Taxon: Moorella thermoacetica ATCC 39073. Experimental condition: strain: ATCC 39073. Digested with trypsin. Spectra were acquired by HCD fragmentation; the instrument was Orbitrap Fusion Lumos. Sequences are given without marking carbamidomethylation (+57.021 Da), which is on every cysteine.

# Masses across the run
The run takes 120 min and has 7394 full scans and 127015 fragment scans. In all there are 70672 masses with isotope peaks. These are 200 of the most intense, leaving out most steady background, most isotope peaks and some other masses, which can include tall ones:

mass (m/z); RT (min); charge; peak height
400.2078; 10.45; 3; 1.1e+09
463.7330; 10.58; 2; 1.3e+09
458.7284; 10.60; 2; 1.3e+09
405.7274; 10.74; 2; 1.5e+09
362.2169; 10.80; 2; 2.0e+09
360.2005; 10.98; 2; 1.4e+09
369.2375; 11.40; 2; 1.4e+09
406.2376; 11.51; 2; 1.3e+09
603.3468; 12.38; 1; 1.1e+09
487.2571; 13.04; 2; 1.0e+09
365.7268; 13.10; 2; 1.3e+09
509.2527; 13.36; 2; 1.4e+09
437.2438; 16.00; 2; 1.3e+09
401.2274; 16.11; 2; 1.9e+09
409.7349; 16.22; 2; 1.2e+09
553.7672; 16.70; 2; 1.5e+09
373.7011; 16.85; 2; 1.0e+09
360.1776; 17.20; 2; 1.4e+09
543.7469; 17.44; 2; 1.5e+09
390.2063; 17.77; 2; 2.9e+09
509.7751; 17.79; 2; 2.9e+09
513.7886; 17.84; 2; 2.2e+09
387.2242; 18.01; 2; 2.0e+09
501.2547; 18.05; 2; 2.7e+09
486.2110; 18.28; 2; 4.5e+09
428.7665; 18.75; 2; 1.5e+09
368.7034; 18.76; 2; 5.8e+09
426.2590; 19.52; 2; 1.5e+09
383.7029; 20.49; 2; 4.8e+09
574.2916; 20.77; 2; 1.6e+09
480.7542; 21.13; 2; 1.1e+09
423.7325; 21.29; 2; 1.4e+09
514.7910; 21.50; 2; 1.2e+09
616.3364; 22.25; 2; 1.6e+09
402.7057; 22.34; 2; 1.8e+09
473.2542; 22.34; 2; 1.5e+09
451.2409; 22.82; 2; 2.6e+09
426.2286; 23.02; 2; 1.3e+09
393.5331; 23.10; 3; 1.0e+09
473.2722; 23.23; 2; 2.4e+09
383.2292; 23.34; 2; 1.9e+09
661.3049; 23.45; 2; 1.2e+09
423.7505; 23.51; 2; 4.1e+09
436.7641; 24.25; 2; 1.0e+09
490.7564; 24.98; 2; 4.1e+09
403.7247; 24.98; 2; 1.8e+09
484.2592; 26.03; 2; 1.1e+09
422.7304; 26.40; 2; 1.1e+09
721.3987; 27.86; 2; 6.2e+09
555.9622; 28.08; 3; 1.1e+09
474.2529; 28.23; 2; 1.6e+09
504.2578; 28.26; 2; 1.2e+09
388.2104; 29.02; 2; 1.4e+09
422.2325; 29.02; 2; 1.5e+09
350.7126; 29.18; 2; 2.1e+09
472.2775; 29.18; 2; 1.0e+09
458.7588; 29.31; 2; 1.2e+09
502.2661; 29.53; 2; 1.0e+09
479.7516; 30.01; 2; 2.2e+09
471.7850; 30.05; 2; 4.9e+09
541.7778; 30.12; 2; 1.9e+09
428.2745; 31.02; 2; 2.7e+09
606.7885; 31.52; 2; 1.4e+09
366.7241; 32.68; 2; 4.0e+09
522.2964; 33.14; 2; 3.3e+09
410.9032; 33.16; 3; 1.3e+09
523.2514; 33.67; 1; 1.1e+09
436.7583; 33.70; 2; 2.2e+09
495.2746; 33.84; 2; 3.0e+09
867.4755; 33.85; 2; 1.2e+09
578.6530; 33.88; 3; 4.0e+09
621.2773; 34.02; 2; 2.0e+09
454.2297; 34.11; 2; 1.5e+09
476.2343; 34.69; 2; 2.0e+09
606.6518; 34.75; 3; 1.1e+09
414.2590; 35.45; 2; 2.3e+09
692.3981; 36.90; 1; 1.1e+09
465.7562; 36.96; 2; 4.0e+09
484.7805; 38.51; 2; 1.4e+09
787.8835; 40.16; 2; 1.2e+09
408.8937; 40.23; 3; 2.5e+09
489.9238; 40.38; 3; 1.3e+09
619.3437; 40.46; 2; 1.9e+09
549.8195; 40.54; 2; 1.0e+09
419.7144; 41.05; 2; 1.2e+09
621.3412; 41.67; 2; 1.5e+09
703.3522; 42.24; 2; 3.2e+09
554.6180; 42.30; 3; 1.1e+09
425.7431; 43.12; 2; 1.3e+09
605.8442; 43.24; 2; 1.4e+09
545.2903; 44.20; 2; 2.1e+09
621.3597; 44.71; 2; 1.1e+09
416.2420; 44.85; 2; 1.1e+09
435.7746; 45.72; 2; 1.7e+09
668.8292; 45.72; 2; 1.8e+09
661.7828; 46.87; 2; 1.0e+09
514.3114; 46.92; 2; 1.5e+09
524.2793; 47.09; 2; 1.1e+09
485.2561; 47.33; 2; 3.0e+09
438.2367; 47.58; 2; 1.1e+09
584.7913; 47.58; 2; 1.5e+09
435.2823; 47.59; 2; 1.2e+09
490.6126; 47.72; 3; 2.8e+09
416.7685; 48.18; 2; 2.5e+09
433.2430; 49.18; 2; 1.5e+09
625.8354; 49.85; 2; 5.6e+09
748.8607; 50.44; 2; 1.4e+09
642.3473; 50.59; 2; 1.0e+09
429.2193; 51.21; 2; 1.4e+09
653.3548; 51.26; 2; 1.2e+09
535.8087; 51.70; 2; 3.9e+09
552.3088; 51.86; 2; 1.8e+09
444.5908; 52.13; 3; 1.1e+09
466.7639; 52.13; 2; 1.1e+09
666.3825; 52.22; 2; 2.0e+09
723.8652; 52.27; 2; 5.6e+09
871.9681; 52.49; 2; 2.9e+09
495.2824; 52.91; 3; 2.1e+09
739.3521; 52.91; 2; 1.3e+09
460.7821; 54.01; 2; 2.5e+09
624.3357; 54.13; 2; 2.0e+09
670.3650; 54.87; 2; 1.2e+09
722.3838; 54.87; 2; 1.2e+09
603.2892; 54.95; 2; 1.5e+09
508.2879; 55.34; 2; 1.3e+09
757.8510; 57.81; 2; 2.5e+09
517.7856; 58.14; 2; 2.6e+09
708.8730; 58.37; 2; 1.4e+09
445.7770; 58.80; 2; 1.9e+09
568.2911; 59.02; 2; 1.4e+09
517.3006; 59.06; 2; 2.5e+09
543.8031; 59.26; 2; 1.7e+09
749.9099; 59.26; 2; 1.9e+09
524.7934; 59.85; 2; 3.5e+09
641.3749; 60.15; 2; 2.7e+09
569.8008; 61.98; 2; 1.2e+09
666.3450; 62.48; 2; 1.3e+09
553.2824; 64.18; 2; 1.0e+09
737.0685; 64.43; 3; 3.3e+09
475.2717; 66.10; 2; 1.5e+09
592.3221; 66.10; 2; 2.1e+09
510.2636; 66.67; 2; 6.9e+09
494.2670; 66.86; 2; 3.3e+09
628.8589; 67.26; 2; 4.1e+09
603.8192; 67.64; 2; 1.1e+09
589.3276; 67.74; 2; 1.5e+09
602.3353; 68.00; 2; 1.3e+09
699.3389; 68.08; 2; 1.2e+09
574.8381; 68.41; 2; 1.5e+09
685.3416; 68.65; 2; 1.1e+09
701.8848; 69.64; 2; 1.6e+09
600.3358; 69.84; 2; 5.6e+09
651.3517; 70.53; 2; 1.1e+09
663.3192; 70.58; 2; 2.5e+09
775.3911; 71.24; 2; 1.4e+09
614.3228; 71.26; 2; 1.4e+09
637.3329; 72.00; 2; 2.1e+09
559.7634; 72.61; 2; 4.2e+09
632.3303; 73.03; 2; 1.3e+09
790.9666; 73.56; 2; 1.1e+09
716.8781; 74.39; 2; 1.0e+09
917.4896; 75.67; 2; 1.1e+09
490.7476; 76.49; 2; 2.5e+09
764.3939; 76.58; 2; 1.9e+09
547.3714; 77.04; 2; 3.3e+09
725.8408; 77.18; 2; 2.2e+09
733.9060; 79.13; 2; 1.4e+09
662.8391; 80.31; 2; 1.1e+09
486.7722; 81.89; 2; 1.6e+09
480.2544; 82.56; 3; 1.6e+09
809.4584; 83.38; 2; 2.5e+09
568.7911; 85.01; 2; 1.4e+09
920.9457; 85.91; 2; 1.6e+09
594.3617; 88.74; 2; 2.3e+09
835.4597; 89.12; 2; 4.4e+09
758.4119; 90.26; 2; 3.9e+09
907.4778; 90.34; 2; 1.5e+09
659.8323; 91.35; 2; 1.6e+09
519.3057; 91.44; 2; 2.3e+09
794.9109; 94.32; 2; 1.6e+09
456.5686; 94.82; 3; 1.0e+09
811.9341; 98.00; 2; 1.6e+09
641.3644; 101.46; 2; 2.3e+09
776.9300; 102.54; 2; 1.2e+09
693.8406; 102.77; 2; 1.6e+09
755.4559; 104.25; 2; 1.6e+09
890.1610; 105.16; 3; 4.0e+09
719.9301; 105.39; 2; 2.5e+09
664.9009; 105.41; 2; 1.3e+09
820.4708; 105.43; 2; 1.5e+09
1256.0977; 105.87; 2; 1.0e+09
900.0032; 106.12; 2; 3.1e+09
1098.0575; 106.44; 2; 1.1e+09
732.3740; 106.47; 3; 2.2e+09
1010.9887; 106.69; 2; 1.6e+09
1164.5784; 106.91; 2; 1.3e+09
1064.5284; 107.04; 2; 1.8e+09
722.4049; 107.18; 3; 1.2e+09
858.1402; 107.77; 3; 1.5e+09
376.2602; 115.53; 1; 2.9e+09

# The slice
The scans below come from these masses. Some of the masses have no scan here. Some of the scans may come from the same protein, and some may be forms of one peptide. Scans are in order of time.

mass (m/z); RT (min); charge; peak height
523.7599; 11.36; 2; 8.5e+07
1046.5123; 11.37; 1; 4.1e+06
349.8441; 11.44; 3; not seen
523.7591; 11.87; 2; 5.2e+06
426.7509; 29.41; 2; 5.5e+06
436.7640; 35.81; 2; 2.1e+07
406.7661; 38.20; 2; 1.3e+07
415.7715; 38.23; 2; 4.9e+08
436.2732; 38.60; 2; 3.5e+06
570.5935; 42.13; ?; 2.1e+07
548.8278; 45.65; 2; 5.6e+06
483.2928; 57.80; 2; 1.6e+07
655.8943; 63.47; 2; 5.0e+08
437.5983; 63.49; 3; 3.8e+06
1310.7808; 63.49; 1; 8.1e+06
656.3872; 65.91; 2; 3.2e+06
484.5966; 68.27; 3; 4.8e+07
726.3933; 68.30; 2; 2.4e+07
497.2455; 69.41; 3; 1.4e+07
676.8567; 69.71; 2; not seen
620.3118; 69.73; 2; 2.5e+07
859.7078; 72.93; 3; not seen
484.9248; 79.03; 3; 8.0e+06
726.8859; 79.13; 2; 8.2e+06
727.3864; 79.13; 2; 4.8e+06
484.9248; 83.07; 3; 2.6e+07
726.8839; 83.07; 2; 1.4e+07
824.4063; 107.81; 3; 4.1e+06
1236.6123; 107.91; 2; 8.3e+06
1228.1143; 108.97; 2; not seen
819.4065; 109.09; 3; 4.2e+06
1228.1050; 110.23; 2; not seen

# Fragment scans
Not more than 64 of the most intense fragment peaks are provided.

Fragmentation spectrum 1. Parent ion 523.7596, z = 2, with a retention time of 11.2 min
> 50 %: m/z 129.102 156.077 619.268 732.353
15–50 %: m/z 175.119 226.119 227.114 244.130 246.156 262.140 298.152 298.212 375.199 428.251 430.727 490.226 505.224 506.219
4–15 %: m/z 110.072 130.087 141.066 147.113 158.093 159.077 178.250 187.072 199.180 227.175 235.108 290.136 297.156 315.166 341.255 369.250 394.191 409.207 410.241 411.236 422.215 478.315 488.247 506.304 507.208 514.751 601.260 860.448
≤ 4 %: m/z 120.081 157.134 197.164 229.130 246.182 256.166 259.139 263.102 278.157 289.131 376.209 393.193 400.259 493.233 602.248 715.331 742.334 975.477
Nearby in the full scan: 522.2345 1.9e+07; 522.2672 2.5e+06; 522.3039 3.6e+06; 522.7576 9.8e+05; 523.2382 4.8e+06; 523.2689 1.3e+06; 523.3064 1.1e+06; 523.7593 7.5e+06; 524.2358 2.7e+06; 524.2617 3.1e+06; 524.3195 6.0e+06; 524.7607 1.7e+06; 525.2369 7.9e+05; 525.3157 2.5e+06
Peak annotations: y1-NH3 = 158.093, a2 = 159.077, y1 = 175.119, b2 = 187.072, y2-NH3 = 229.130, internal DK = 244.130, y2 = 246.156, b3-H2O = 297.156, b3 = 315.166, y3 = 375.199, a4 = 400.259, b4-H2O = 410.241, y7-NH3(2+) = 422.215, b4 = 428.251, y7(2+) = 430.727, y4 = 490.226, precursor-H2O(2+) = 514.751, y5-H2O = 601.260, y5-NH3 = 602.248, y5 = 619.268, y6-NH3 = 715.331, y6 = 732.353, y7 = 860.448, y8 = 975.477
Sequences that fit:
1) ADKIEDEAR 99%
From: Global transcriptional regulator CodY (codY, Q2RJP4)

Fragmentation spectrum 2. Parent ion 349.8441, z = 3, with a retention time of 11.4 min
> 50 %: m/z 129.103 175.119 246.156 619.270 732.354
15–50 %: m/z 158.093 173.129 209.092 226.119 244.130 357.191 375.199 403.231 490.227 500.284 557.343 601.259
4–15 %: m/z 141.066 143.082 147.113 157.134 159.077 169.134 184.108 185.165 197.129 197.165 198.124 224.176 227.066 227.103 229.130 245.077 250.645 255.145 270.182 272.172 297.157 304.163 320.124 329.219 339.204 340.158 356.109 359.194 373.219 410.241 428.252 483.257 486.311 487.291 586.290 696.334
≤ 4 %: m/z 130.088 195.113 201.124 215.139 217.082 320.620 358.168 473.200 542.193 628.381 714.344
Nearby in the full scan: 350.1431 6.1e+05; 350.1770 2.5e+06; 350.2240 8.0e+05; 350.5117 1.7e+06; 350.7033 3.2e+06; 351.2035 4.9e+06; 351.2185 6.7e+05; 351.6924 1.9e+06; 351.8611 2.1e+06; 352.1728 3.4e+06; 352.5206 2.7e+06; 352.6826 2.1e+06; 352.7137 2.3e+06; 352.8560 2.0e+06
Peak annotations: y1-NH3 = 158.093, a2 = 159.077, y1 = 175.119, internal ED-CO = 217.082, internal ED-H2O = 227.066, y2-NH3 = 229.130, internal DK = 244.130, internal ED = 245.077, y2 = 246.156, b3-H2O = 297.157, y3-H2O = 357.191, y3 = 375.199, b4-H2O = 410.241, b4 = 428.252, y4-NH3 = 473.200, y4 = 490.227, y5-H2O = 601.259, y5 = 619.270, y6-H2O = 714.344, y6 = 732.354
Sequences that fit:
1) ADKIEDEAR isolated at M+1 99%
From: Global transcriptional regulator CodY (codY, Q2RJP4)

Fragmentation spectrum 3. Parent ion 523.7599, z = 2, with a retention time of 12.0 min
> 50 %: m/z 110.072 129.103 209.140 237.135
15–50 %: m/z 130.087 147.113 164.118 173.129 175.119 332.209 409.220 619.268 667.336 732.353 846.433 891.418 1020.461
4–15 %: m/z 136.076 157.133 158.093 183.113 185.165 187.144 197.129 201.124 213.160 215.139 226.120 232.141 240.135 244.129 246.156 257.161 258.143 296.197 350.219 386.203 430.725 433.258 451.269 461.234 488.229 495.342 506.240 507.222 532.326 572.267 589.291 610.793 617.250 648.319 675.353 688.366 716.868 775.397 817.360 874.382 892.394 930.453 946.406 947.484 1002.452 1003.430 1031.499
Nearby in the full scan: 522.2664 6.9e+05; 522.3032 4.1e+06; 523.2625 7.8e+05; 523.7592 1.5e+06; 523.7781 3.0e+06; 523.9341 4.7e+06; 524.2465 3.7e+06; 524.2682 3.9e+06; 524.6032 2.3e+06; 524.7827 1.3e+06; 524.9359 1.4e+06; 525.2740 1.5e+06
The same precursor as scan 1. Shared peaks include scan 1's y1, y2, y5, y6 and y7(2+).
Peak annotations: y1-NH3 = 158.093, y1 = 175.119, y2 = 246.156, y7(2+) = 430.725, y5 = 619.268, y6 = 732.353
Sequences that fit:
1) ADKIEDEAR 90%
From: Global transcriptional regulator CodY (codY, Q2RJP4)
Likely interfering peptide: VTASVQAQDK, charge 2, m/z 523.78; its peaks: y1 = 147.113, b2 = 201.124, y4 = 461.234, y5 = 589.291, y6 = 688.366, y7 = 775.397, y8 = 846.433, y9 = 947.484

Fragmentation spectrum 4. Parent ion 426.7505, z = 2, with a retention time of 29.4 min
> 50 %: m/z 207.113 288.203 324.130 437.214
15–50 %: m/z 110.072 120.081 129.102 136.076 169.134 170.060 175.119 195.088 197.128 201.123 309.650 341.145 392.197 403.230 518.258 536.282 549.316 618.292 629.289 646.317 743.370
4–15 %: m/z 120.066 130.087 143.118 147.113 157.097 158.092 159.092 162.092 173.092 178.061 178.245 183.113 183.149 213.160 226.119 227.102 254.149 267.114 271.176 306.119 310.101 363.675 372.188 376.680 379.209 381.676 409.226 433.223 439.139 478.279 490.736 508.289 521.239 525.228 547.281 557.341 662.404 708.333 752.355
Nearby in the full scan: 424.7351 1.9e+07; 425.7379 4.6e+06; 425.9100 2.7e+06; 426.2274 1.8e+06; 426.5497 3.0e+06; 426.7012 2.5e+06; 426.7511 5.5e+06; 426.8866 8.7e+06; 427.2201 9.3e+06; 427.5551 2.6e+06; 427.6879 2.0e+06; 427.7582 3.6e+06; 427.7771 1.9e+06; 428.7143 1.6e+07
Peak annotations: Imm-H = 110.072, y1 = 120.066, y2-H2O = 173.092, b4 = 379.209, b5 = 478.279, b6 = 549.316, b7 = 662.404
Sequences that fit:
1) AAVHVALAT 75%
From: Global transcriptional regulator CodY (codY, Q2RJP4), if the peptide is right

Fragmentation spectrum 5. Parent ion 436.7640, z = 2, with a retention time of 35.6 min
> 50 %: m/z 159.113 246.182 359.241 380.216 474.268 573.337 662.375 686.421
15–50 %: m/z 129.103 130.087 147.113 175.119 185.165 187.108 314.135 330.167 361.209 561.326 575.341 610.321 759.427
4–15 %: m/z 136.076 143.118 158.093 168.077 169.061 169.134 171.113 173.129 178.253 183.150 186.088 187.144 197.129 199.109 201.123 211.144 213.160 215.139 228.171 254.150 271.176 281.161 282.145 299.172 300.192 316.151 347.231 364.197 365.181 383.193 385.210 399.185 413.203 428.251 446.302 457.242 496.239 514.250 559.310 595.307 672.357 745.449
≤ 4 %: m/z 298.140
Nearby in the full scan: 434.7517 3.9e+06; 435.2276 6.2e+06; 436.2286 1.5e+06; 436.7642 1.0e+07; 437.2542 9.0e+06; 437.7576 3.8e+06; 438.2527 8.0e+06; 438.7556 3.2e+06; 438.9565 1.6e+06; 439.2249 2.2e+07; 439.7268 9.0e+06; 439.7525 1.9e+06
Peak annotations: y1-NH3 = 158.093, a2 = 159.113, y1 = 175.119, b2 = 187.108, y2-NH3 = 271.176, b3 = 300.192, y3 = 359.241, precursor-NH3(2+) = 428.251, y4-NH3 = 457.242, y4 = 474.268, y5 = 573.337, y6 = 686.421
Sequences that fit:
1) SVIVN[Deamidated]ALR 99%
From: Global transcriptional regulator CodY (codY, Q2RJP4)

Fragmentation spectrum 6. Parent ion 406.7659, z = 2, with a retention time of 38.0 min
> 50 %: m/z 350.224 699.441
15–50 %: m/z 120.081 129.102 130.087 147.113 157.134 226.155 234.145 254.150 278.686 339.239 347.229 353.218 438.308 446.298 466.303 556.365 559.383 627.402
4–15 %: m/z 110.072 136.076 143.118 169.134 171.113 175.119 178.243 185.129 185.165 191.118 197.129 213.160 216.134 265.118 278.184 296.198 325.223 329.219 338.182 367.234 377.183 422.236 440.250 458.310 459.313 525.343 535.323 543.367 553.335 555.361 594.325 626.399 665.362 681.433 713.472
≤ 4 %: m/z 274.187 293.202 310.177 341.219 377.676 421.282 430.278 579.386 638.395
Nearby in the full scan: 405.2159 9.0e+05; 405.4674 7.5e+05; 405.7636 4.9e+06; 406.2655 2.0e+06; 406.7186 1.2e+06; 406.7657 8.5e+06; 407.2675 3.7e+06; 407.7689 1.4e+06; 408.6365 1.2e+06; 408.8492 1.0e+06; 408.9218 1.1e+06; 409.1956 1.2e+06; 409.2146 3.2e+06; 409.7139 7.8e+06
Peak annotations: y1-H2O = 129.102, y1-NH3 = 130.087, a2 = 143.118, y1 = 147.113, internal T[Dehydrated]L-CO = 169.134, b2 = 171.113, internal LV-CO = 185.165, internal T[Dehydrated]L = 197.129, internal LV = 213.160, y2-H2O = 216.134, a3 = 226.155, y2 = 234.145, b3 = 254.150, internal T[Dehydrated]LV-H2O = 278.184, internal T[Dehydrated]LV = 296.198, y3-H2O = 329.219, a4 = 339.239, y7-H2O(2+) = 341.219, y3 = 347.229, y7(2+) = 350.224, internal GT[Dehydrated]LV = 353.218, b4 = 367.234, a5 = 438.308, y4 = 446.298, b5 = 466.303, y5 = 559.383, b6 = 579.386, y7-H2O = 681.433, y7 = 699.441
Sequences that fit:
1) LGT[Dehydrated]LVLSK 90%
From: Global transcriptional regulator CodY (codY, Q2RJP4)

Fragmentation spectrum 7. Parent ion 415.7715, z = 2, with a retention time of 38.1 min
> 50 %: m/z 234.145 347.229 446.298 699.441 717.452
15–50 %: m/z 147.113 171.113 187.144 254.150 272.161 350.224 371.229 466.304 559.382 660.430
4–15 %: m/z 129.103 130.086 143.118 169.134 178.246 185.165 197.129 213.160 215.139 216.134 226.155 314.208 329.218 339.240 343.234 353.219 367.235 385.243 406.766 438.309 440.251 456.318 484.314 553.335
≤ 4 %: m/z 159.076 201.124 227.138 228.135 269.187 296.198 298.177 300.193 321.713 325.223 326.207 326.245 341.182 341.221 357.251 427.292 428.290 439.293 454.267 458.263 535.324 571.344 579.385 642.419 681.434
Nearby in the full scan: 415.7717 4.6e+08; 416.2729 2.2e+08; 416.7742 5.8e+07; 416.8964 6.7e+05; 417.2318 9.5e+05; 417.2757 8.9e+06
Compared with scan 6, this peptide measures about 18.01 Da heavier. Recurring here: scan 6's b2, y1, y2, y3, y4 and y5. Shifted by that mass: that scan's b3 to 272.161, b4 to 385.243, b5 to 484.314, y7 to 717.452.
Peak annotations: y1-H2O = 129.103, y1-NH3 = 130.086, a2 = 143.118, y1 = 147.113, internal GT = 159.076, b2 = 171.113, internal LV-CO = 185.165, internal LS = 201.124, internal LV = 213.160, y4-NH3(2+) = 215.139, y2-H2O = 216.134, y2 = 234.145, b3-H2O = 254.150, b3 = 272.161, internal TLV-H2O = 296.198, internal VLS = 300.193, internal TLV = 314.208, y6-H2O(2+) = 321.713, internal LVL = 326.245, y3-H2O = 329.218, y3 = 347.229, y7-H2O(2+) = 350.224, a4 = 357.251, b4-H2O = 367.235, internal GTLV = 371.229, b4 = 385.243, precursor-H2O(2+) = 406.766, internal TLVL = 427.292, y4-H2O = 428.290, y4 = 446.298, a5 = 456.318, b5-H2O = 466.304, b5 = 484.314, y5 = 559.382, b6-H2O = 579.385, y6-H2O = 642.419, y6 = 660.430, y7-H2O = 699.441, y7 = 717.452
Sequences that fit:
1) LGTLVLSK 99%
From: Global transcriptional regulator CodY (codY, Q2RJP4)

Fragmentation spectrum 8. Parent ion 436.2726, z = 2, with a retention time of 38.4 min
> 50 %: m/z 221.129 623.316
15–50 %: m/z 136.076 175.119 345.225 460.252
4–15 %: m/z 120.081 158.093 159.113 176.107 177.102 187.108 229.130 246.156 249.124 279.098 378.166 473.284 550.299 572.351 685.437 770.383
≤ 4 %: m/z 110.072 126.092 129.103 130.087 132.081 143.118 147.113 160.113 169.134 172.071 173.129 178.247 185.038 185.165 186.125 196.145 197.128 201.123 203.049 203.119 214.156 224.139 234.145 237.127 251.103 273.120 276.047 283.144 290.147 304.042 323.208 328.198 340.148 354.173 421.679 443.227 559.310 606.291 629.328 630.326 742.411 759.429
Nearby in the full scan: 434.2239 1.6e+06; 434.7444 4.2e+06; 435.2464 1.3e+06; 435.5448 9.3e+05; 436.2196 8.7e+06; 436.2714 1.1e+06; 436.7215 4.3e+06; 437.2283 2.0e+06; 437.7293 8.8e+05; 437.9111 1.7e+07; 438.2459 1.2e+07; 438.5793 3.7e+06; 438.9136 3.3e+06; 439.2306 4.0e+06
Relative to scan 5, this peptide measures about 0.98 Da lighter. Shared peaks include that scan's b2 and y1. Moved by the same mass: scan 5's y4 to 473.284, y5 to 572.351, y6 to 685.437.
Peak annotations: y1-NH3 = 158.093, a2 = 159.113, y1 = 175.119, b2 = 187.108, y4 = 473.284, y5 = 572.351, y6 = 685.437
Sequences that fit:
1) SVIVNALR 80%
2) SVVLQAVR 10%
The fragments do not clearly separate these candidates.
From: Global transcriptional regulator CodY (codY, Q2RJP4), if the peptide is right
Likely interfering peptide: TFYDVAR, charge 2, m/z 436.22; its peaks: y2 = 246.156, b2 = 249.124, y3 = 345.225, y4 = 460.252, y5 = 623.316, y6 = 770.383

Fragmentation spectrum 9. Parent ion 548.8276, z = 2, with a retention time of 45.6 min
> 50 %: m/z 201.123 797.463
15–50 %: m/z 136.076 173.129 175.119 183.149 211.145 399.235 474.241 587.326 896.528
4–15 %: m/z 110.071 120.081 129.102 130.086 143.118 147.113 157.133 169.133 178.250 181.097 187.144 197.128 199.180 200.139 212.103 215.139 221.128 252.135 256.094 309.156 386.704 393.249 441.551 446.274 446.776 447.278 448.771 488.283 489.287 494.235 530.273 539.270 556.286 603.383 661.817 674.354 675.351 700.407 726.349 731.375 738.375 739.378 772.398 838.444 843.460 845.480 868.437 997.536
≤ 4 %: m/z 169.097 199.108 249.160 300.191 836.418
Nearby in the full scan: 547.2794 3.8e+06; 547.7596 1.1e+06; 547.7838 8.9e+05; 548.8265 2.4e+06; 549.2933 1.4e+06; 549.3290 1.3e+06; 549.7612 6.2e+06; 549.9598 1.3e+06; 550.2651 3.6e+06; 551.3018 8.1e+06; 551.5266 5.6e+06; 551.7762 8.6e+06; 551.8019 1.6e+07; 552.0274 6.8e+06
Peak annotations: internal VP-CO = 169.133, a2 = 173.129, y1 = 175.119, internal PI-CO = 183.149, internal VP = 197.128, b2 = 201.123, internal PI = 211.145, b3 = 300.191, y8(2+) = 399.235, y9(2+) = 448.771, y5 = 474.241, y6 = 587.326, y7 = 700.407, y8 = 797.463, y9 = 896.528
Sequences that fit:
1) TVVPIIGGGQR 99%
From: Global transcriptional regulator CodY (codY, Q2RJP4)

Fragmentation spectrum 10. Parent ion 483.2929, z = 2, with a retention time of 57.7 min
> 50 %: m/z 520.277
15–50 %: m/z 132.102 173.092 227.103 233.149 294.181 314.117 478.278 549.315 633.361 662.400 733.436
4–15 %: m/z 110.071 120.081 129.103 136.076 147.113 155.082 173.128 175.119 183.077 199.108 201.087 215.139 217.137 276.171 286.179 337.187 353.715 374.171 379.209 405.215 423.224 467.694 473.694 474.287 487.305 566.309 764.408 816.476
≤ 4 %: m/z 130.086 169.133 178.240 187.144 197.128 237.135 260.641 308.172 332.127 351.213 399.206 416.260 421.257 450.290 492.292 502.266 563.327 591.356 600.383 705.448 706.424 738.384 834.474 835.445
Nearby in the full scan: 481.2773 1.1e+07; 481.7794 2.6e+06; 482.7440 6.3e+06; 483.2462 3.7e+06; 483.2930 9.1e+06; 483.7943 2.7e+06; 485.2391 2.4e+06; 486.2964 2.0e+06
Peak annotations: Imm-H = 110.071, y1 = 132.102, y2-H2O = 215.139, y2 = 233.149, y3-H2O = 286.179, internal AVH = 308.172, a4 = 351.213, y7-H2O(2+) = 353.715, b4 = 379.209, internal HVAL = 421.257, precursor-H2O(2+) = 474.287, b5 = 478.278, b6 = 549.315, b7 = 662.400, y7-H2O = 706.424, b8 = 733.436, b9-H2O = 816.476
Sequences that fit:
1) AAVHVALATL 99%
From: Global transcriptional regulator CodY (codY, Q2RJP4)

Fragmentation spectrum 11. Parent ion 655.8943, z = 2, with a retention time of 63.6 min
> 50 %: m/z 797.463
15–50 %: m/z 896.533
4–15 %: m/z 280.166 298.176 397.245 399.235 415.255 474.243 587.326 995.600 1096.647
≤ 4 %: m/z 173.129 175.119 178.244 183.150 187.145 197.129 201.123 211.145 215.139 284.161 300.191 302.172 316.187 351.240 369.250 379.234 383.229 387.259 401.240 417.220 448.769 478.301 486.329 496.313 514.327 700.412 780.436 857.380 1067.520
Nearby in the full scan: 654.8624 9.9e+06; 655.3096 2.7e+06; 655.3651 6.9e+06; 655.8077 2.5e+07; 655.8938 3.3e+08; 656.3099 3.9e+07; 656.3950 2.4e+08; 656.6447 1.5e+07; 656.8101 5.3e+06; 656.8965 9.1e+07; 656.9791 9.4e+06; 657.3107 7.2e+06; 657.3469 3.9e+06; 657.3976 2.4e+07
Relative to scan 9, the neutral mass is about 214.13 Da heavier. Shared peaks include scan 9's y1, y5, y6, y7, y8, y8(2+), y9 and y9(2+). Moved by the same mass: scan 9's b2 to 415.255 (b4 here), b3 to 514.327 (b5 here).
Peak annotations: internal TV-CO = 173.129, y1 = 175.119, internal PI-CO = 183.150, a2 = 187.145, b2-H2O = 197.129, internal TV = 201.123, internal PI = 211.145, b2 = 215.139, internal TTV-H2O = 284.161, b3-H2O = 298.176, internal TVV = 300.191, internal TTV = 302.172, b3 = 316.187, a4 = 387.259, b4-H2O = 397.245, y8(2+) = 399.235, internal TTVV = 401.240, b4 = 415.255, y4 = 417.220, y9(2+) = 448.769, y5 = 474.243, a5 = 486.329, b5-H2O = 496.313, b5 = 514.327, y6 = 587.326, y7 = 700.412, y8-NH3 = 780.436, y8 = 797.463, y9 = 896.533, y10 = 995.600, y11 = 1096.647
Sequences that fit:
1) LTTVVPIIGGGQR 99%
From: Global transcriptional regulator CodY (codY, Q2RJP4)

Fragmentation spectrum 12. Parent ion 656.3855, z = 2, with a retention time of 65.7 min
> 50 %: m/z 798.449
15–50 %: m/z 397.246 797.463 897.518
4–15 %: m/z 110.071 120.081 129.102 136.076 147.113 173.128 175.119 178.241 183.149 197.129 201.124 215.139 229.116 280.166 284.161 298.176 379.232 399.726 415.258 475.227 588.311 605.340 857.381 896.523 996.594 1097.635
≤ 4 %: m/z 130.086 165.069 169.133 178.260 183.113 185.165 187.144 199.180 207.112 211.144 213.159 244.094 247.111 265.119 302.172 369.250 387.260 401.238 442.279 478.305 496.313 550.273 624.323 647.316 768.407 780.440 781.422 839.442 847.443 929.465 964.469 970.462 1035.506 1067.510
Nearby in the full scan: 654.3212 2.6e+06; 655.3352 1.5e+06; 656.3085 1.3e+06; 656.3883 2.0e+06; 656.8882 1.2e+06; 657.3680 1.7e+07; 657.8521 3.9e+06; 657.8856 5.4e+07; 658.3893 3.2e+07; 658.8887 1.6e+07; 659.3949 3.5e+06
Against scan 11, the neutral mass is about 0.98 Da heavier. Recurring here: that scan's b2, b4 and y1. Moved by the same mass, divided by the ion's charge: that scan's y5 to 475.227, y6 to 588.311, y8 to 798.449, y8(2+) to 399.726, y9 to 897.518.
Peak annotations: internal TV-CO = 173.128, y1 = 175.119, internal TV-H2O = 183.113, internal PI-CO = 183.149, a2 = 187.144, b2-H2O = 197.129, internal TV = 201.124, internal PI = 211.144, b2 = 215.139, internal GGQ[Deamidated] = 244.094, internal TTV-H2O = 284.161, b3-H2O = 298.176, internal TTV = 302.172, a4 = 387.260, b4-H2O = 397.246, y8(2+) = 399.726, internal TTVV = 401.238, b4 = 415.258, y5 = 475.227, b5-H2O = 496.313, y6 = 588.311, y8-NH3 = 781.422, y8 = 798.449, y9 = 897.518, y10 = 996.594, y11 = 1097.635
Sequences that fit:
1) LTTVVPIIGGGQ[Deamidated]R 95%
From: Global transcriptional regulator CodY (codY, Q2RJP4)

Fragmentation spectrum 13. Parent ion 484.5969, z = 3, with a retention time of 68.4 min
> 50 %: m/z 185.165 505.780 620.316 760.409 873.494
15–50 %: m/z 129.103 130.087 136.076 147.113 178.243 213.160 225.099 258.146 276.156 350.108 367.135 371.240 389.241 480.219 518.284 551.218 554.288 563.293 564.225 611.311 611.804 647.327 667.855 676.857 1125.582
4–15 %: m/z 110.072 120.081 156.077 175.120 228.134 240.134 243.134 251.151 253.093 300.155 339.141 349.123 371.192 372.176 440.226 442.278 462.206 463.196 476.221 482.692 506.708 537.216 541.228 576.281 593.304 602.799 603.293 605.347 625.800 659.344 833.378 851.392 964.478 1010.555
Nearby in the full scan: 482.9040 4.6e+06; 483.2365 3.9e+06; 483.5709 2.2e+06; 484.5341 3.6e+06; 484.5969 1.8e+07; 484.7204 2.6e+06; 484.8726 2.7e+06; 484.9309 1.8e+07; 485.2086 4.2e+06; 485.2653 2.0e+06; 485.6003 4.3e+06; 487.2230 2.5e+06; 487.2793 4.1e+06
Peak annotations: Imm-H = 110.072, y1-H2O = 129.103, y1-NH3 = 130.087, y1 = 147.113, a2 = 185.165, b2 = 213.160, internal DH-CO = 225.099, internal LN = 228.134, internal LE = 243.134, internal HL = 251.151, internal DH = 253.093, y2-H2O = 258.146, y2 = 276.156, internal NDH = 367.135, internal LEE = 372.176, y3 = 389.241, internal LNDH = 480.219, y8(2+) = 505.780, y4 = 518.284, y9-H2O(2+) = 554.288, y9(2+) = 563.293, y10-H2O(2+) = 611.311, y10-NH3(2+) = 611.804, y10(2+) = 620.316, y5 = 647.327, y11-H2O(2+) = 667.855, y11(2+) = 676.857, y6 = 760.409, y7 = 873.494, y8 = 1010.555, y9 = 1125.582
Sequences that fit:
1) VLNDHLLEELEK 99%
From: Global transcriptional regulator CodY (codY, Q2RJP4)

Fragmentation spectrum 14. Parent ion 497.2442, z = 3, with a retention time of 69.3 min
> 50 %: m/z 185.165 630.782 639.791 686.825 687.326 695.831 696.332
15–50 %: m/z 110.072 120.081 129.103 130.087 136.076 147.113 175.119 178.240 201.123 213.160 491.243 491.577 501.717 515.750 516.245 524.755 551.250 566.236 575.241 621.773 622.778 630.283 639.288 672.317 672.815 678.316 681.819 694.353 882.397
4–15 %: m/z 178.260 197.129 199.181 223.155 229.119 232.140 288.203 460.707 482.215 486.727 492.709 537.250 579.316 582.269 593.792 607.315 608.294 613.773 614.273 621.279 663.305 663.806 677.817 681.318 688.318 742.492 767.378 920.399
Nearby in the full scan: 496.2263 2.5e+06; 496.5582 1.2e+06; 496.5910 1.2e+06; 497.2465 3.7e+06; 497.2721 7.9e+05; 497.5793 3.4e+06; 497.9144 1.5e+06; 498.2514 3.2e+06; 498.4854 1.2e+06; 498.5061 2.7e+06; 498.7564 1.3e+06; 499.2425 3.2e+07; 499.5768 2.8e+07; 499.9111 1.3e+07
Compared with scan 13, the neutral mass is about 37.94 Da heavier. Recurring here: that scan's b2 and y1. Shifted by that mass, divided by the ion's charge: that scan's y8(2+) to 524.755, y9(2+) to 582.269, y10(2+) to 639.288, y11(2+) to 695.831.
Peak annotations: Imm-H = 110.072, y1-H2O = 129.103, y1-NH3 = 130.087, y1 = 147.113, a2 = 185.165, b2 = 213.160, b8(2+) = 486.727, precursor-H2O(3+) = 491.243, precursor-H2O(3+) M+1 = 491.577, y8-H2O(2+) = 515.750, y8-NH3(2+) = 516.245, y8(2+) = 524.755, b9(2+) = 551.250, y9(2+) = 582.269, y10-H2O(2+) = 630.283, y10-NH3(2+) = 630.782, y10(2+) = 639.288, y10(2+) M+1 = 639.791, b11-H2O(2+) = 663.305, b11-NH3(2+) = 663.806, b11(2+) = 672.317, b11(2+) M+1 = 672.815, y11-H2O(2+) = 686.825, y11-H2O(2+) M+1 = 687.326, y11(2+) = 695.831, y11(2+) M+1 = 696.332
Sequences that fit:
1) VLNDHLLEELEK + a calcium ion in place of two protons (+37.947 Da) (site open) 90%
From: Global transcriptional regulator CodY (codY, Q2RJP4)

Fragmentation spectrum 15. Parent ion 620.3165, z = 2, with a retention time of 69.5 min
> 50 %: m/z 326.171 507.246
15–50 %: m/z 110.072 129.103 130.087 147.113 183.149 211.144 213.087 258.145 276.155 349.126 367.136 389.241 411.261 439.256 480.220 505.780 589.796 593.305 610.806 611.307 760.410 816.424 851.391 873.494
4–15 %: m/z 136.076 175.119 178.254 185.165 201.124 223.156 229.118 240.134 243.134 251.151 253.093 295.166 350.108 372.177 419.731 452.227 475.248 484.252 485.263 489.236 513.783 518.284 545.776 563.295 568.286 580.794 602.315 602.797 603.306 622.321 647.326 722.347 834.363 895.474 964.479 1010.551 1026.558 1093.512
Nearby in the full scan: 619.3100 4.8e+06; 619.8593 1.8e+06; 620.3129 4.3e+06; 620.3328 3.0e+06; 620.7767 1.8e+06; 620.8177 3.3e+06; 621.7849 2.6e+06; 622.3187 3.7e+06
Against scan 13, the neutral mass is about 212.15 Da lighter. The peaks in common include that scan's y3, y4, y5, y6, y7, y8, y8(2+) and y9(2+).
Peak annotations: Imm-H = 110.072, y1-H2O = 129.103, y1-NH3 = 130.087, y1 = 147.113, internal HL-CO = 223.156, internal LE = 243.134, internal HL = 251.151, internal DH = 253.093, y2-H2O = 258.145, y2 = 276.155, b3-H2O = 349.126, b3-NH3 = 350.108, b3 = 367.136, internal LEE = 372.177, y3 = 389.241, a4 = 452.227, b4 = 480.220, internal LLEE = 485.263, y8(2+) = 505.780, y4 = 518.284, y9(2+) = 563.295, b5 = 593.305, precursor-H2O(2+) = 611.307, y5 = 647.326, b6 = 722.347, y6 = 760.410, b7-NH3 = 834.363, b7 = 851.391, y7 = 873.494, b8 = 964.479, y8 = 1010.551, b9 = 1093.512
Sequences that fit:
1) NDHLLEELEK 99%
From: Global transcriptional regulator CodY (codY, Q2RJP4)

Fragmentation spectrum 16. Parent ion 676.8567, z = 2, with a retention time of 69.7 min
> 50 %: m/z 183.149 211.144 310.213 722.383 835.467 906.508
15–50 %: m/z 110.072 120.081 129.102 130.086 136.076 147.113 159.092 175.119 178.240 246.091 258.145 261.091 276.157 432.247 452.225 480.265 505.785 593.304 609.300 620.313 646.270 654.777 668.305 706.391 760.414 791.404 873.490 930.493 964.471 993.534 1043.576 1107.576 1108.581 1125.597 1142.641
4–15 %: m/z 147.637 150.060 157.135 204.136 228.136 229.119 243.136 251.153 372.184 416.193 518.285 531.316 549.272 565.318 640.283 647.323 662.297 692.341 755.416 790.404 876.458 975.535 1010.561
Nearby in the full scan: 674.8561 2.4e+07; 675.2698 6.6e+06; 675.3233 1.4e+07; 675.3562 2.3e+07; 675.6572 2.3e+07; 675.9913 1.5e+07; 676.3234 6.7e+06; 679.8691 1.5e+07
Relative to scan 13, the neutral mass is about 99.07 Da lighter. Recurring here: scan 13's y4, y5, y6, y7, y8, y8(2+), y9 and y10(2+).
Peak annotations: Imm-H = 110.072, y1-H2O = 129.102, y1-NH3 = 130.086, y1 = 147.113, b2 = 228.136, y2-H2O = 258.145, y2 = 276.157, y8(2+) = 505.785, y4 = 518.285, b5 = 593.304, y10(2+) = 620.313, y5 = 647.323, b6 = 706.391, y6 = 760.414, y7 = 873.490, b8 = 964.471, y8-NH3 = 993.534, y8 = 1010.561, y9-H2O = 1107.576, y9-H2O M+1 = 1108.581, y9 = 1125.597
Sequences that fit:
1) LNDHLLEELEK 99%
From: Global transcriptional regulator CodY (codY, Q2RJP4)

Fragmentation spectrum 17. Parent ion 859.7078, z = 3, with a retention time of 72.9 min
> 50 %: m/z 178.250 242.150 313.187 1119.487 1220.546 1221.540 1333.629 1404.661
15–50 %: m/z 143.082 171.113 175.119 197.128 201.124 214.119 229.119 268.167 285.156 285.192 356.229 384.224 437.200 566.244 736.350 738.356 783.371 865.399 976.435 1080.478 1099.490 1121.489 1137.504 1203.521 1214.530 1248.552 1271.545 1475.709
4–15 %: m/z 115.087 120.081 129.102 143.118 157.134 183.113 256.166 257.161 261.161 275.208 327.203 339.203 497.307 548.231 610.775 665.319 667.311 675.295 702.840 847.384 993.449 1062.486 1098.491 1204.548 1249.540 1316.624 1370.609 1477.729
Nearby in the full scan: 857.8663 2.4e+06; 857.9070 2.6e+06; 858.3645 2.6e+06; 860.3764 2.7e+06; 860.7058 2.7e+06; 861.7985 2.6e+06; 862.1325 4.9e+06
Peak annotations: Imm-F = 120.081, y1-H2O = 129.102, a2 = 201.124, b2 = 229.119, y2 = 275.208, y6 = 783.371, y9 = 1099.490, y10 = 1214.530, y11 = 1271.545, y12 = 1370.609
Sequences that fit:
1) IDETQANFCQVGN[Deamidated]GCVFDMDKK 90%
From: Global transcriptional regulator CodY (codY, Q2RJP4)

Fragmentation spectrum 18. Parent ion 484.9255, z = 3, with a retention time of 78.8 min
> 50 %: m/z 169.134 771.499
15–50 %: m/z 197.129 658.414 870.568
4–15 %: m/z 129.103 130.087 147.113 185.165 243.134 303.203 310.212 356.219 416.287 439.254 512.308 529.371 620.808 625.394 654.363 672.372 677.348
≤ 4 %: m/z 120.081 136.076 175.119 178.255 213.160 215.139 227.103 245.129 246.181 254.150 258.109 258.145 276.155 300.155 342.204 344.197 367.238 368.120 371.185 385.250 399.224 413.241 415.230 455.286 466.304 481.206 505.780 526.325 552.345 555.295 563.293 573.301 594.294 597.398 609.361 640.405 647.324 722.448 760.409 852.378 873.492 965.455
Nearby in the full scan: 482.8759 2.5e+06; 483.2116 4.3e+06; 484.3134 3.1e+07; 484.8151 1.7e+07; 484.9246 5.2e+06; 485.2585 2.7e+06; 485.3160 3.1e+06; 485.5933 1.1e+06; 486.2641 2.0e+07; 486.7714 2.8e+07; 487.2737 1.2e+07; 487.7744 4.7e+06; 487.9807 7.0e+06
Against scan 13, this peptide measures about 0.99 Da heavier. Shared peaks include that scan's b2, y1, y2, y5, y6, y7, y8(2+) and y9(2+). Moved by the same mass, divided by the ion's charge: that scan's y10(2+) to 620.808, y11(2+) to 677.348.
Peak annotations: y1-H2O = 129.103, y1-NH3 = 130.087, y1 = 147.113, a2 = 185.165, b2 = 213.160, y2-H2O = 258.145, y2 = 276.155, y8(2+) = 505.780, y9(2+) = 563.293, y10(2+) = 620.808, y5 = 647.324, y11(2+) = 677.348, y6 = 760.409, y7 = 873.492
Sequences that fit:
1) VLN[Deamidated]DHLLEELEK 90%
From: Global transcriptional regulator CodY (codY, Q2RJP4)

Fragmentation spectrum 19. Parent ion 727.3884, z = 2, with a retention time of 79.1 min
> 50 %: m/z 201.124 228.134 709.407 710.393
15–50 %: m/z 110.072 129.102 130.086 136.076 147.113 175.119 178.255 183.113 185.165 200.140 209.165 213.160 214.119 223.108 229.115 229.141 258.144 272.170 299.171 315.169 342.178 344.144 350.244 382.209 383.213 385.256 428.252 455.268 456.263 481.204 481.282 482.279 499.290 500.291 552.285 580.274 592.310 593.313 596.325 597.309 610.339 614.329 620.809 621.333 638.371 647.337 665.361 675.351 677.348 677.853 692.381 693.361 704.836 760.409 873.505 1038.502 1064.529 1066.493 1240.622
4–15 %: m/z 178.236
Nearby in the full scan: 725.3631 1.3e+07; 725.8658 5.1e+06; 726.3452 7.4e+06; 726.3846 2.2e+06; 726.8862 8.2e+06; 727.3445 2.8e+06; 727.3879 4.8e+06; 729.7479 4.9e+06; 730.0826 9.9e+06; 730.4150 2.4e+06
Peak annotations: Imm-H = 110.072, y1-H2O = 129.102, y1-NH3 = 130.086, y1 = 147.113, a2 = 185.165, b2 = 213.160, y2-H2O = 258.144, internal LN[Deamidated]D = 344.144, y7-H2O(2+) = 428.252, internal LN[Deamidated]DH = 481.204, b5 = 580.274, y10(2+) = 620.809, y5 = 647.337, a6 = 665.361, b6-H2O = 675.351, y11(2+) = 677.348, y11(2+) M+1 = 677.853, b6 = 693.361, y6 = 760.409, y7 = 873.505, b9 = 1064.529, y10 = 1240.622
Sequences that fit:
1) VLN[Deamidated]DHLLEELEK isolated at M+1 50%
From: Global transcriptional regulator CodY (codY, Q2RJP4), if the peptide is right

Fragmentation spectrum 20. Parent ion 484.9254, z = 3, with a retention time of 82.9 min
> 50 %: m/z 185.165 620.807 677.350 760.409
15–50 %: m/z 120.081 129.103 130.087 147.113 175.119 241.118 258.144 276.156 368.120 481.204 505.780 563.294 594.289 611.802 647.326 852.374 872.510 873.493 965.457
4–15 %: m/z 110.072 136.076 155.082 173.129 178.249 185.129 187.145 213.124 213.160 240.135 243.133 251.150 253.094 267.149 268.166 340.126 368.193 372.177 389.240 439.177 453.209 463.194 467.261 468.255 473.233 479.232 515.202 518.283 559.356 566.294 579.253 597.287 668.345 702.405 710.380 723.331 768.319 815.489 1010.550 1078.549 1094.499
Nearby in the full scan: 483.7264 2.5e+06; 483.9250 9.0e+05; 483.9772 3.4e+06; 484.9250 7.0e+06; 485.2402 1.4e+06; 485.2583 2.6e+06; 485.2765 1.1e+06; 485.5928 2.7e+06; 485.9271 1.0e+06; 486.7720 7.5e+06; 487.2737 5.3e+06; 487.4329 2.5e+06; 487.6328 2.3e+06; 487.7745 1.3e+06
Same precursor as scan 18, but 4 min later. Recurring here: scan 18's y2, y5, y6, y7, y8(2+), y9(2+), y10(2+) and y11(2+).
Peak annotations: Imm-H = 110.072, y1-H2O = 129.103, y1-NH3 = 130.087, y1 = 147.113, a2 = 185.165, b2 = 213.160, internal LE = 243.133, internal HL = 251.150, internal DH = 253.094, y2-H2O = 258.144, y2 = 276.156, internal N[Deamidated]DH = 368.120, internal LEE = 372.177, y3 = 389.240, internal LN[Deamidated]DH = 481.204, y8(2+) = 505.780, y4 = 518.283, y9(2+) = 563.294, y10-H2O(2+) = 611.802, y10(2+) = 620.807, y5 = 647.326, y11-H2O(2+) = 668.345, y11(2+) = 677.350, y6 = 760.409, y7 = 873.493, y8 = 1010.550
Sequences that fit:
1) VLN[Deamidated]DHLLEELEK 99%
From: Global transcriptional regulator CodY (codY, Q2RJP4)

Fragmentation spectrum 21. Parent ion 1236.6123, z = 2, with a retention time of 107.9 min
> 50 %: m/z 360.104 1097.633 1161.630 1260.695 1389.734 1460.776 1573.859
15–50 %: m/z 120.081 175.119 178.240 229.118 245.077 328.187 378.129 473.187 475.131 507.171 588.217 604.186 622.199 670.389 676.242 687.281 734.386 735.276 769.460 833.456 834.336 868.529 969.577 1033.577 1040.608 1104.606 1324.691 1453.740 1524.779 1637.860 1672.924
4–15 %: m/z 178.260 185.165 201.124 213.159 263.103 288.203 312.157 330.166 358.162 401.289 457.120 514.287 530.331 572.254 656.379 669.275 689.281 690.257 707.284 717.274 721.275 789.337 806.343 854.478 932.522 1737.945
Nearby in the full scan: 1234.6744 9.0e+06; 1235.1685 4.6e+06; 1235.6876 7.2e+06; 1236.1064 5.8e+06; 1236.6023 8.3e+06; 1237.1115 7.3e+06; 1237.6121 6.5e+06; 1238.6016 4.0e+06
Peak annotations: Imm-F = 120.081, y1 = 175.119, b2 = 263.103, y2 = 288.203, internal DLV = 328.187, internal EDL = 358.162, internal DDE = 360.104, b3 = 378.129, y3 = 401.289, internal DEDL = 473.187, internal DDED = 475.131, b4 = 507.171, y4 = 530.331, b5-H2O = 604.186, b5 = 622.199, y6-CH4SO = 670.389, a6 = 707.284, b6-H2O = 717.274, y6 = 734.386, b6 = 735.276, y7-CH4SO = 769.460, y7 = 833.456, y8-CH4SO = 868.529, y8 = 932.522, y9-CH4SO = 969.577, y9 = 1033.577, y10-CH4SO = 1040.608, y11-CH4SO = 1097.633, y10 = 1104.606, y11 = 1161.630, y12-CH4SO = 1260.695, y12 = 1324.691, y13-CH4SO = 1389.734, y13 = 1453.740, y14-CH4SO = 1460.776, y14 = 1524.779, y15-CH4SO = 1573.859, y15 = 1637.860, y16-CH4SO = 1672.924
Sequences that fit:
1) FDDEDLVLAEYGATVVGM[Oxidation]EILR isolated at M+1 99%
From: Global transcriptional regulator CodY (codY, Q2RJP4)

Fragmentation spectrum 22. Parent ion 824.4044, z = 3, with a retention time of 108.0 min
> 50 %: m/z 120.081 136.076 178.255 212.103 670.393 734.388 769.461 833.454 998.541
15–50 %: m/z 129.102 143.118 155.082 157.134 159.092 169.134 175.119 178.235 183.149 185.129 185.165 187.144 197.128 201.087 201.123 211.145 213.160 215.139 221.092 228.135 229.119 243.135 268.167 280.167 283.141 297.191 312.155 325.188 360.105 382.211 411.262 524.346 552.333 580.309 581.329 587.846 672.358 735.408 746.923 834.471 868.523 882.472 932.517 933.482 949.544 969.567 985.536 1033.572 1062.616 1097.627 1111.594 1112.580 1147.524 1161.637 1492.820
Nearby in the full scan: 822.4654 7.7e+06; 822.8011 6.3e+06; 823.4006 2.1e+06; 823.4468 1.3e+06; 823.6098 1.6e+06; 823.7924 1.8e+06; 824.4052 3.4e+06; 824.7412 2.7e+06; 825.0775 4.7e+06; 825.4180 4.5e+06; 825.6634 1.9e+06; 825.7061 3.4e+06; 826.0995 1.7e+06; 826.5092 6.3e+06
Peak annotations: Imm-F = 120.081, Imm-Y = 136.076, y1 = 175.119, internal DDE = 360.105, y11(2+) = 581.329, y6-CH4SO = 670.393, y6 = 734.388, y7-CH4SO = 769.461, y7 = 833.454, y8-CH4SO = 868.523, y8 = 932.517, y9 = 1033.572, y11-CH4SO = 1097.627, b10 = 1147.524, y11 = 1161.637
Sequences that fit:
1) FDDEDLVLAEYGATVVGM[Oxidation]EILR 90%
From: Global transcriptional regulator CodY (codY, Q2RJP4)

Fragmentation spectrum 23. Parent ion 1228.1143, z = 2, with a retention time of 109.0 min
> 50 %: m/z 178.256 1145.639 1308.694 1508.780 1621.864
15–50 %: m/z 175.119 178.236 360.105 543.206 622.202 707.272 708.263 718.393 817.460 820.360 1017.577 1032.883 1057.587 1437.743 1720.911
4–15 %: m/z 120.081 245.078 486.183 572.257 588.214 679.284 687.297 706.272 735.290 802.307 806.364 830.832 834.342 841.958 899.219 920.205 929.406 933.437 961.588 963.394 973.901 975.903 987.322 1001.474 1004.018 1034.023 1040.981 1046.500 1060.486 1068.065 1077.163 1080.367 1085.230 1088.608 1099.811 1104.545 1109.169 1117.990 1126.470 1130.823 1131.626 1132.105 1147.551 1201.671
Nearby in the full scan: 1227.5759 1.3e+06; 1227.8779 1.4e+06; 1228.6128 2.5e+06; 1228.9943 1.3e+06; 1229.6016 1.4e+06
Compared with scan 22, this peptide measures about 15.98 Da lighter. The peaks in common include that scan's y1. Moved by the same mass: that scan's y7 to 817.460, y9 to 1017.577, y11 to 1145.639.
Peak annotations: Imm-F = 120.081, y1 = 175.119, internal DE = 245.078, internal DDE = 360.105, b5 = 622.202, y6 = 718.393, b6 = 735.290, y7 = 817.460, b7 = 834.342, y9 = 1017.577, y10 = 1088.608, y11 = 1145.639, y12 = 1308.694, y13 = 1437.743, y14 = 1508.780, y15 = 1621.864, y16 = 1720.911
Sequences that fit:
1) FDDEDLVLAEYGATVVGMEILR 99%
From: Global transcriptional regulator CodY (codY, Q2RJP4)

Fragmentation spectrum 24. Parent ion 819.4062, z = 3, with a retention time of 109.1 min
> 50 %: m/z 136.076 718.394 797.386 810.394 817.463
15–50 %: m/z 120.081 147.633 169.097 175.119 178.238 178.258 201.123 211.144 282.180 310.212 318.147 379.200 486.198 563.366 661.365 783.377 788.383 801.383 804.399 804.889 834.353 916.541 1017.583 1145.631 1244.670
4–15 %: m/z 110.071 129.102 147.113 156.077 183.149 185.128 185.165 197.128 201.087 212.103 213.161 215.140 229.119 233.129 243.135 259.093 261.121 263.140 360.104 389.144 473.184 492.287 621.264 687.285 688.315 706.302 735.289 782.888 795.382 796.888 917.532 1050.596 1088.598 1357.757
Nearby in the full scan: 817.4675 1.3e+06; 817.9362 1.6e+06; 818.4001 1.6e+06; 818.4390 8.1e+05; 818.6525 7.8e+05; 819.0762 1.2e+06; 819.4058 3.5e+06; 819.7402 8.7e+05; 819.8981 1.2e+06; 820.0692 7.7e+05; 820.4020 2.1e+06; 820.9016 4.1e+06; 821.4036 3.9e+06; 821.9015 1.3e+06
Peak annotations: Imm-F = 120.081, Imm-Y = 136.076, y1 = 175.119, internal DDE = 360.104, y5 = 661.365, y6 = 718.394, b6 = 735.289, y7 = 817.463, b7 = 834.353, y8 = 916.541, y9 = 1017.583, y10 = 1088.598, y11 = 1145.631
Sequences that fit:
1) FDDEDLVLAEYGATVVGMEILR isolated at M+1 90%
From: Global transcriptional regulator CodY (codY, Q2RJP4)

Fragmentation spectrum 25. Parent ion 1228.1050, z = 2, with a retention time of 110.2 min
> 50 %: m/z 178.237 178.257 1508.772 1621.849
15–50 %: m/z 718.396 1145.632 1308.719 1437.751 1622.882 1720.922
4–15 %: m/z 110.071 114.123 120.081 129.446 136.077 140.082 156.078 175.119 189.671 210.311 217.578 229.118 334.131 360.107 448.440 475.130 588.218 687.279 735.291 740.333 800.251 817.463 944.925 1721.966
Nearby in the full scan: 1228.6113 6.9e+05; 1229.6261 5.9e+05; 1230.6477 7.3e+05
Same precursor as scan 23. Recurring here: scan 23's y6, y7, y11, y12, y13, y14, y15 and y16.
Peak annotations: Imm-F = 120.081, Imm-Y = 136.077, y1 = 175.119, internal DL = 229.118, internal DDE = 360.107, internal DDED = 475.130, y6 = 718.396, b6 = 735.291, y7 = 817.463, y11 = 1145.632, y12 = 1308.719, y13 = 1437.751, y14 = 1508.772, y15 = 1621.849, y16 = 1720.922
Sequences that fit:
1) FDDEDLVLAEYGATVVGMEILR 90%
From: Global transcriptional regulator CodY (codY, Q2RJP4)

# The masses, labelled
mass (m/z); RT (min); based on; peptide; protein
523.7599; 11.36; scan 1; ADKIEDEAR; codY
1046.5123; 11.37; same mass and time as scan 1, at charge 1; ADKIEDEAR; codY
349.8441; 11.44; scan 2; ADKIEDEAR isolated at M+1; codY
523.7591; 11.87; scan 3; ADKIEDEAR; codY
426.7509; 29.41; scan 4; AAVHVALAT (uncertain); codY, if the peptide is right
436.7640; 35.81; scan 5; SVIVN[Deamidated]ALR; codY
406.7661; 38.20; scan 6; LGT[Dehydrated]LVLSK; codY
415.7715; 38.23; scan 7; LGTLVLSK; codY
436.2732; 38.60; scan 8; SVIVNALR (uncertain); codY, if the peptide is right
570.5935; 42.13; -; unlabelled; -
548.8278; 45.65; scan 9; TVVPIIGGGQR; codY
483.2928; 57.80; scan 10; AAVHVALATL; codY
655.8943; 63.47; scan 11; LTTVVPIIGGGQR; codY
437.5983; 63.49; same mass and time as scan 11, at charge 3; LTTVVPIIGGGQR; codY
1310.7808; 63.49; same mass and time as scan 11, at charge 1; LTTVVPIIGGGQR; codY
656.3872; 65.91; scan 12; LTTVVPIIGGGQ[Deamidated]R; codY
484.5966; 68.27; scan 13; VLNDHLLEELEK; codY
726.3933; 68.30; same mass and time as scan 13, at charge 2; VLNDHLLEELEK; codY
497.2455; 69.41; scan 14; VLNDHLLEELEK plus a calcium ion in place of two protons (+37.947 Da), site not determined; codY
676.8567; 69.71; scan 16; LNDHLLEELEK; codY
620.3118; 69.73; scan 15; NDHLLEELEK; codY
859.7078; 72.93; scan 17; IDETQANFCQVGN[Deamidated]GCVFDMDKK; codY
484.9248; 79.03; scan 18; VLN[Deamidated]DHLLEELEK; codY
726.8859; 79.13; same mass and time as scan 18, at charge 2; VLN[Deamidated]DHLLEELEK; codY
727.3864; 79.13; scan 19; VLN[Deamidated]DHLLEELEK isolated at M+1 (uncertain); codY, if the peptide is right
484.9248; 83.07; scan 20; VLN[Deamidated]DHLLEELEK; codY
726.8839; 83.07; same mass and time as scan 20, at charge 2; VLN[Deamidated]DHLLEELEK; codY
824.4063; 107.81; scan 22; FDDEDLVLAEYGATVVGM[Oxidation]EILR; codY
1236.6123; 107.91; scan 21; FDDEDLVLAEYGATVVGM[Oxidation]EILR isolated at M+1; codY
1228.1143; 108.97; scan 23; FDDEDLVLAEYGATVVGMEILR; codY
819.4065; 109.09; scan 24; FDDEDLVLAEYGATVVGMEILR isolated at M+1; codY
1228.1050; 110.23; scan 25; FDDEDLVLAEYGATVVGMEILR; codY

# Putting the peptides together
- Scans 1, 2, 3, 5, 6, 7, 9, 10, 11, 12, 13, 14, 15, 16, 17, 18, 20, 21, 22, 23, 24 and 25: 11 peptides of Global transcriptional regulator CodY (codY, Q2RJP4). These scans cover residues 86-107, 114-134, 139-160, 163-171, 174-183, 219-226 and 248-259 of its 262 residues. Scans 4, 8 and 19 may belong here too.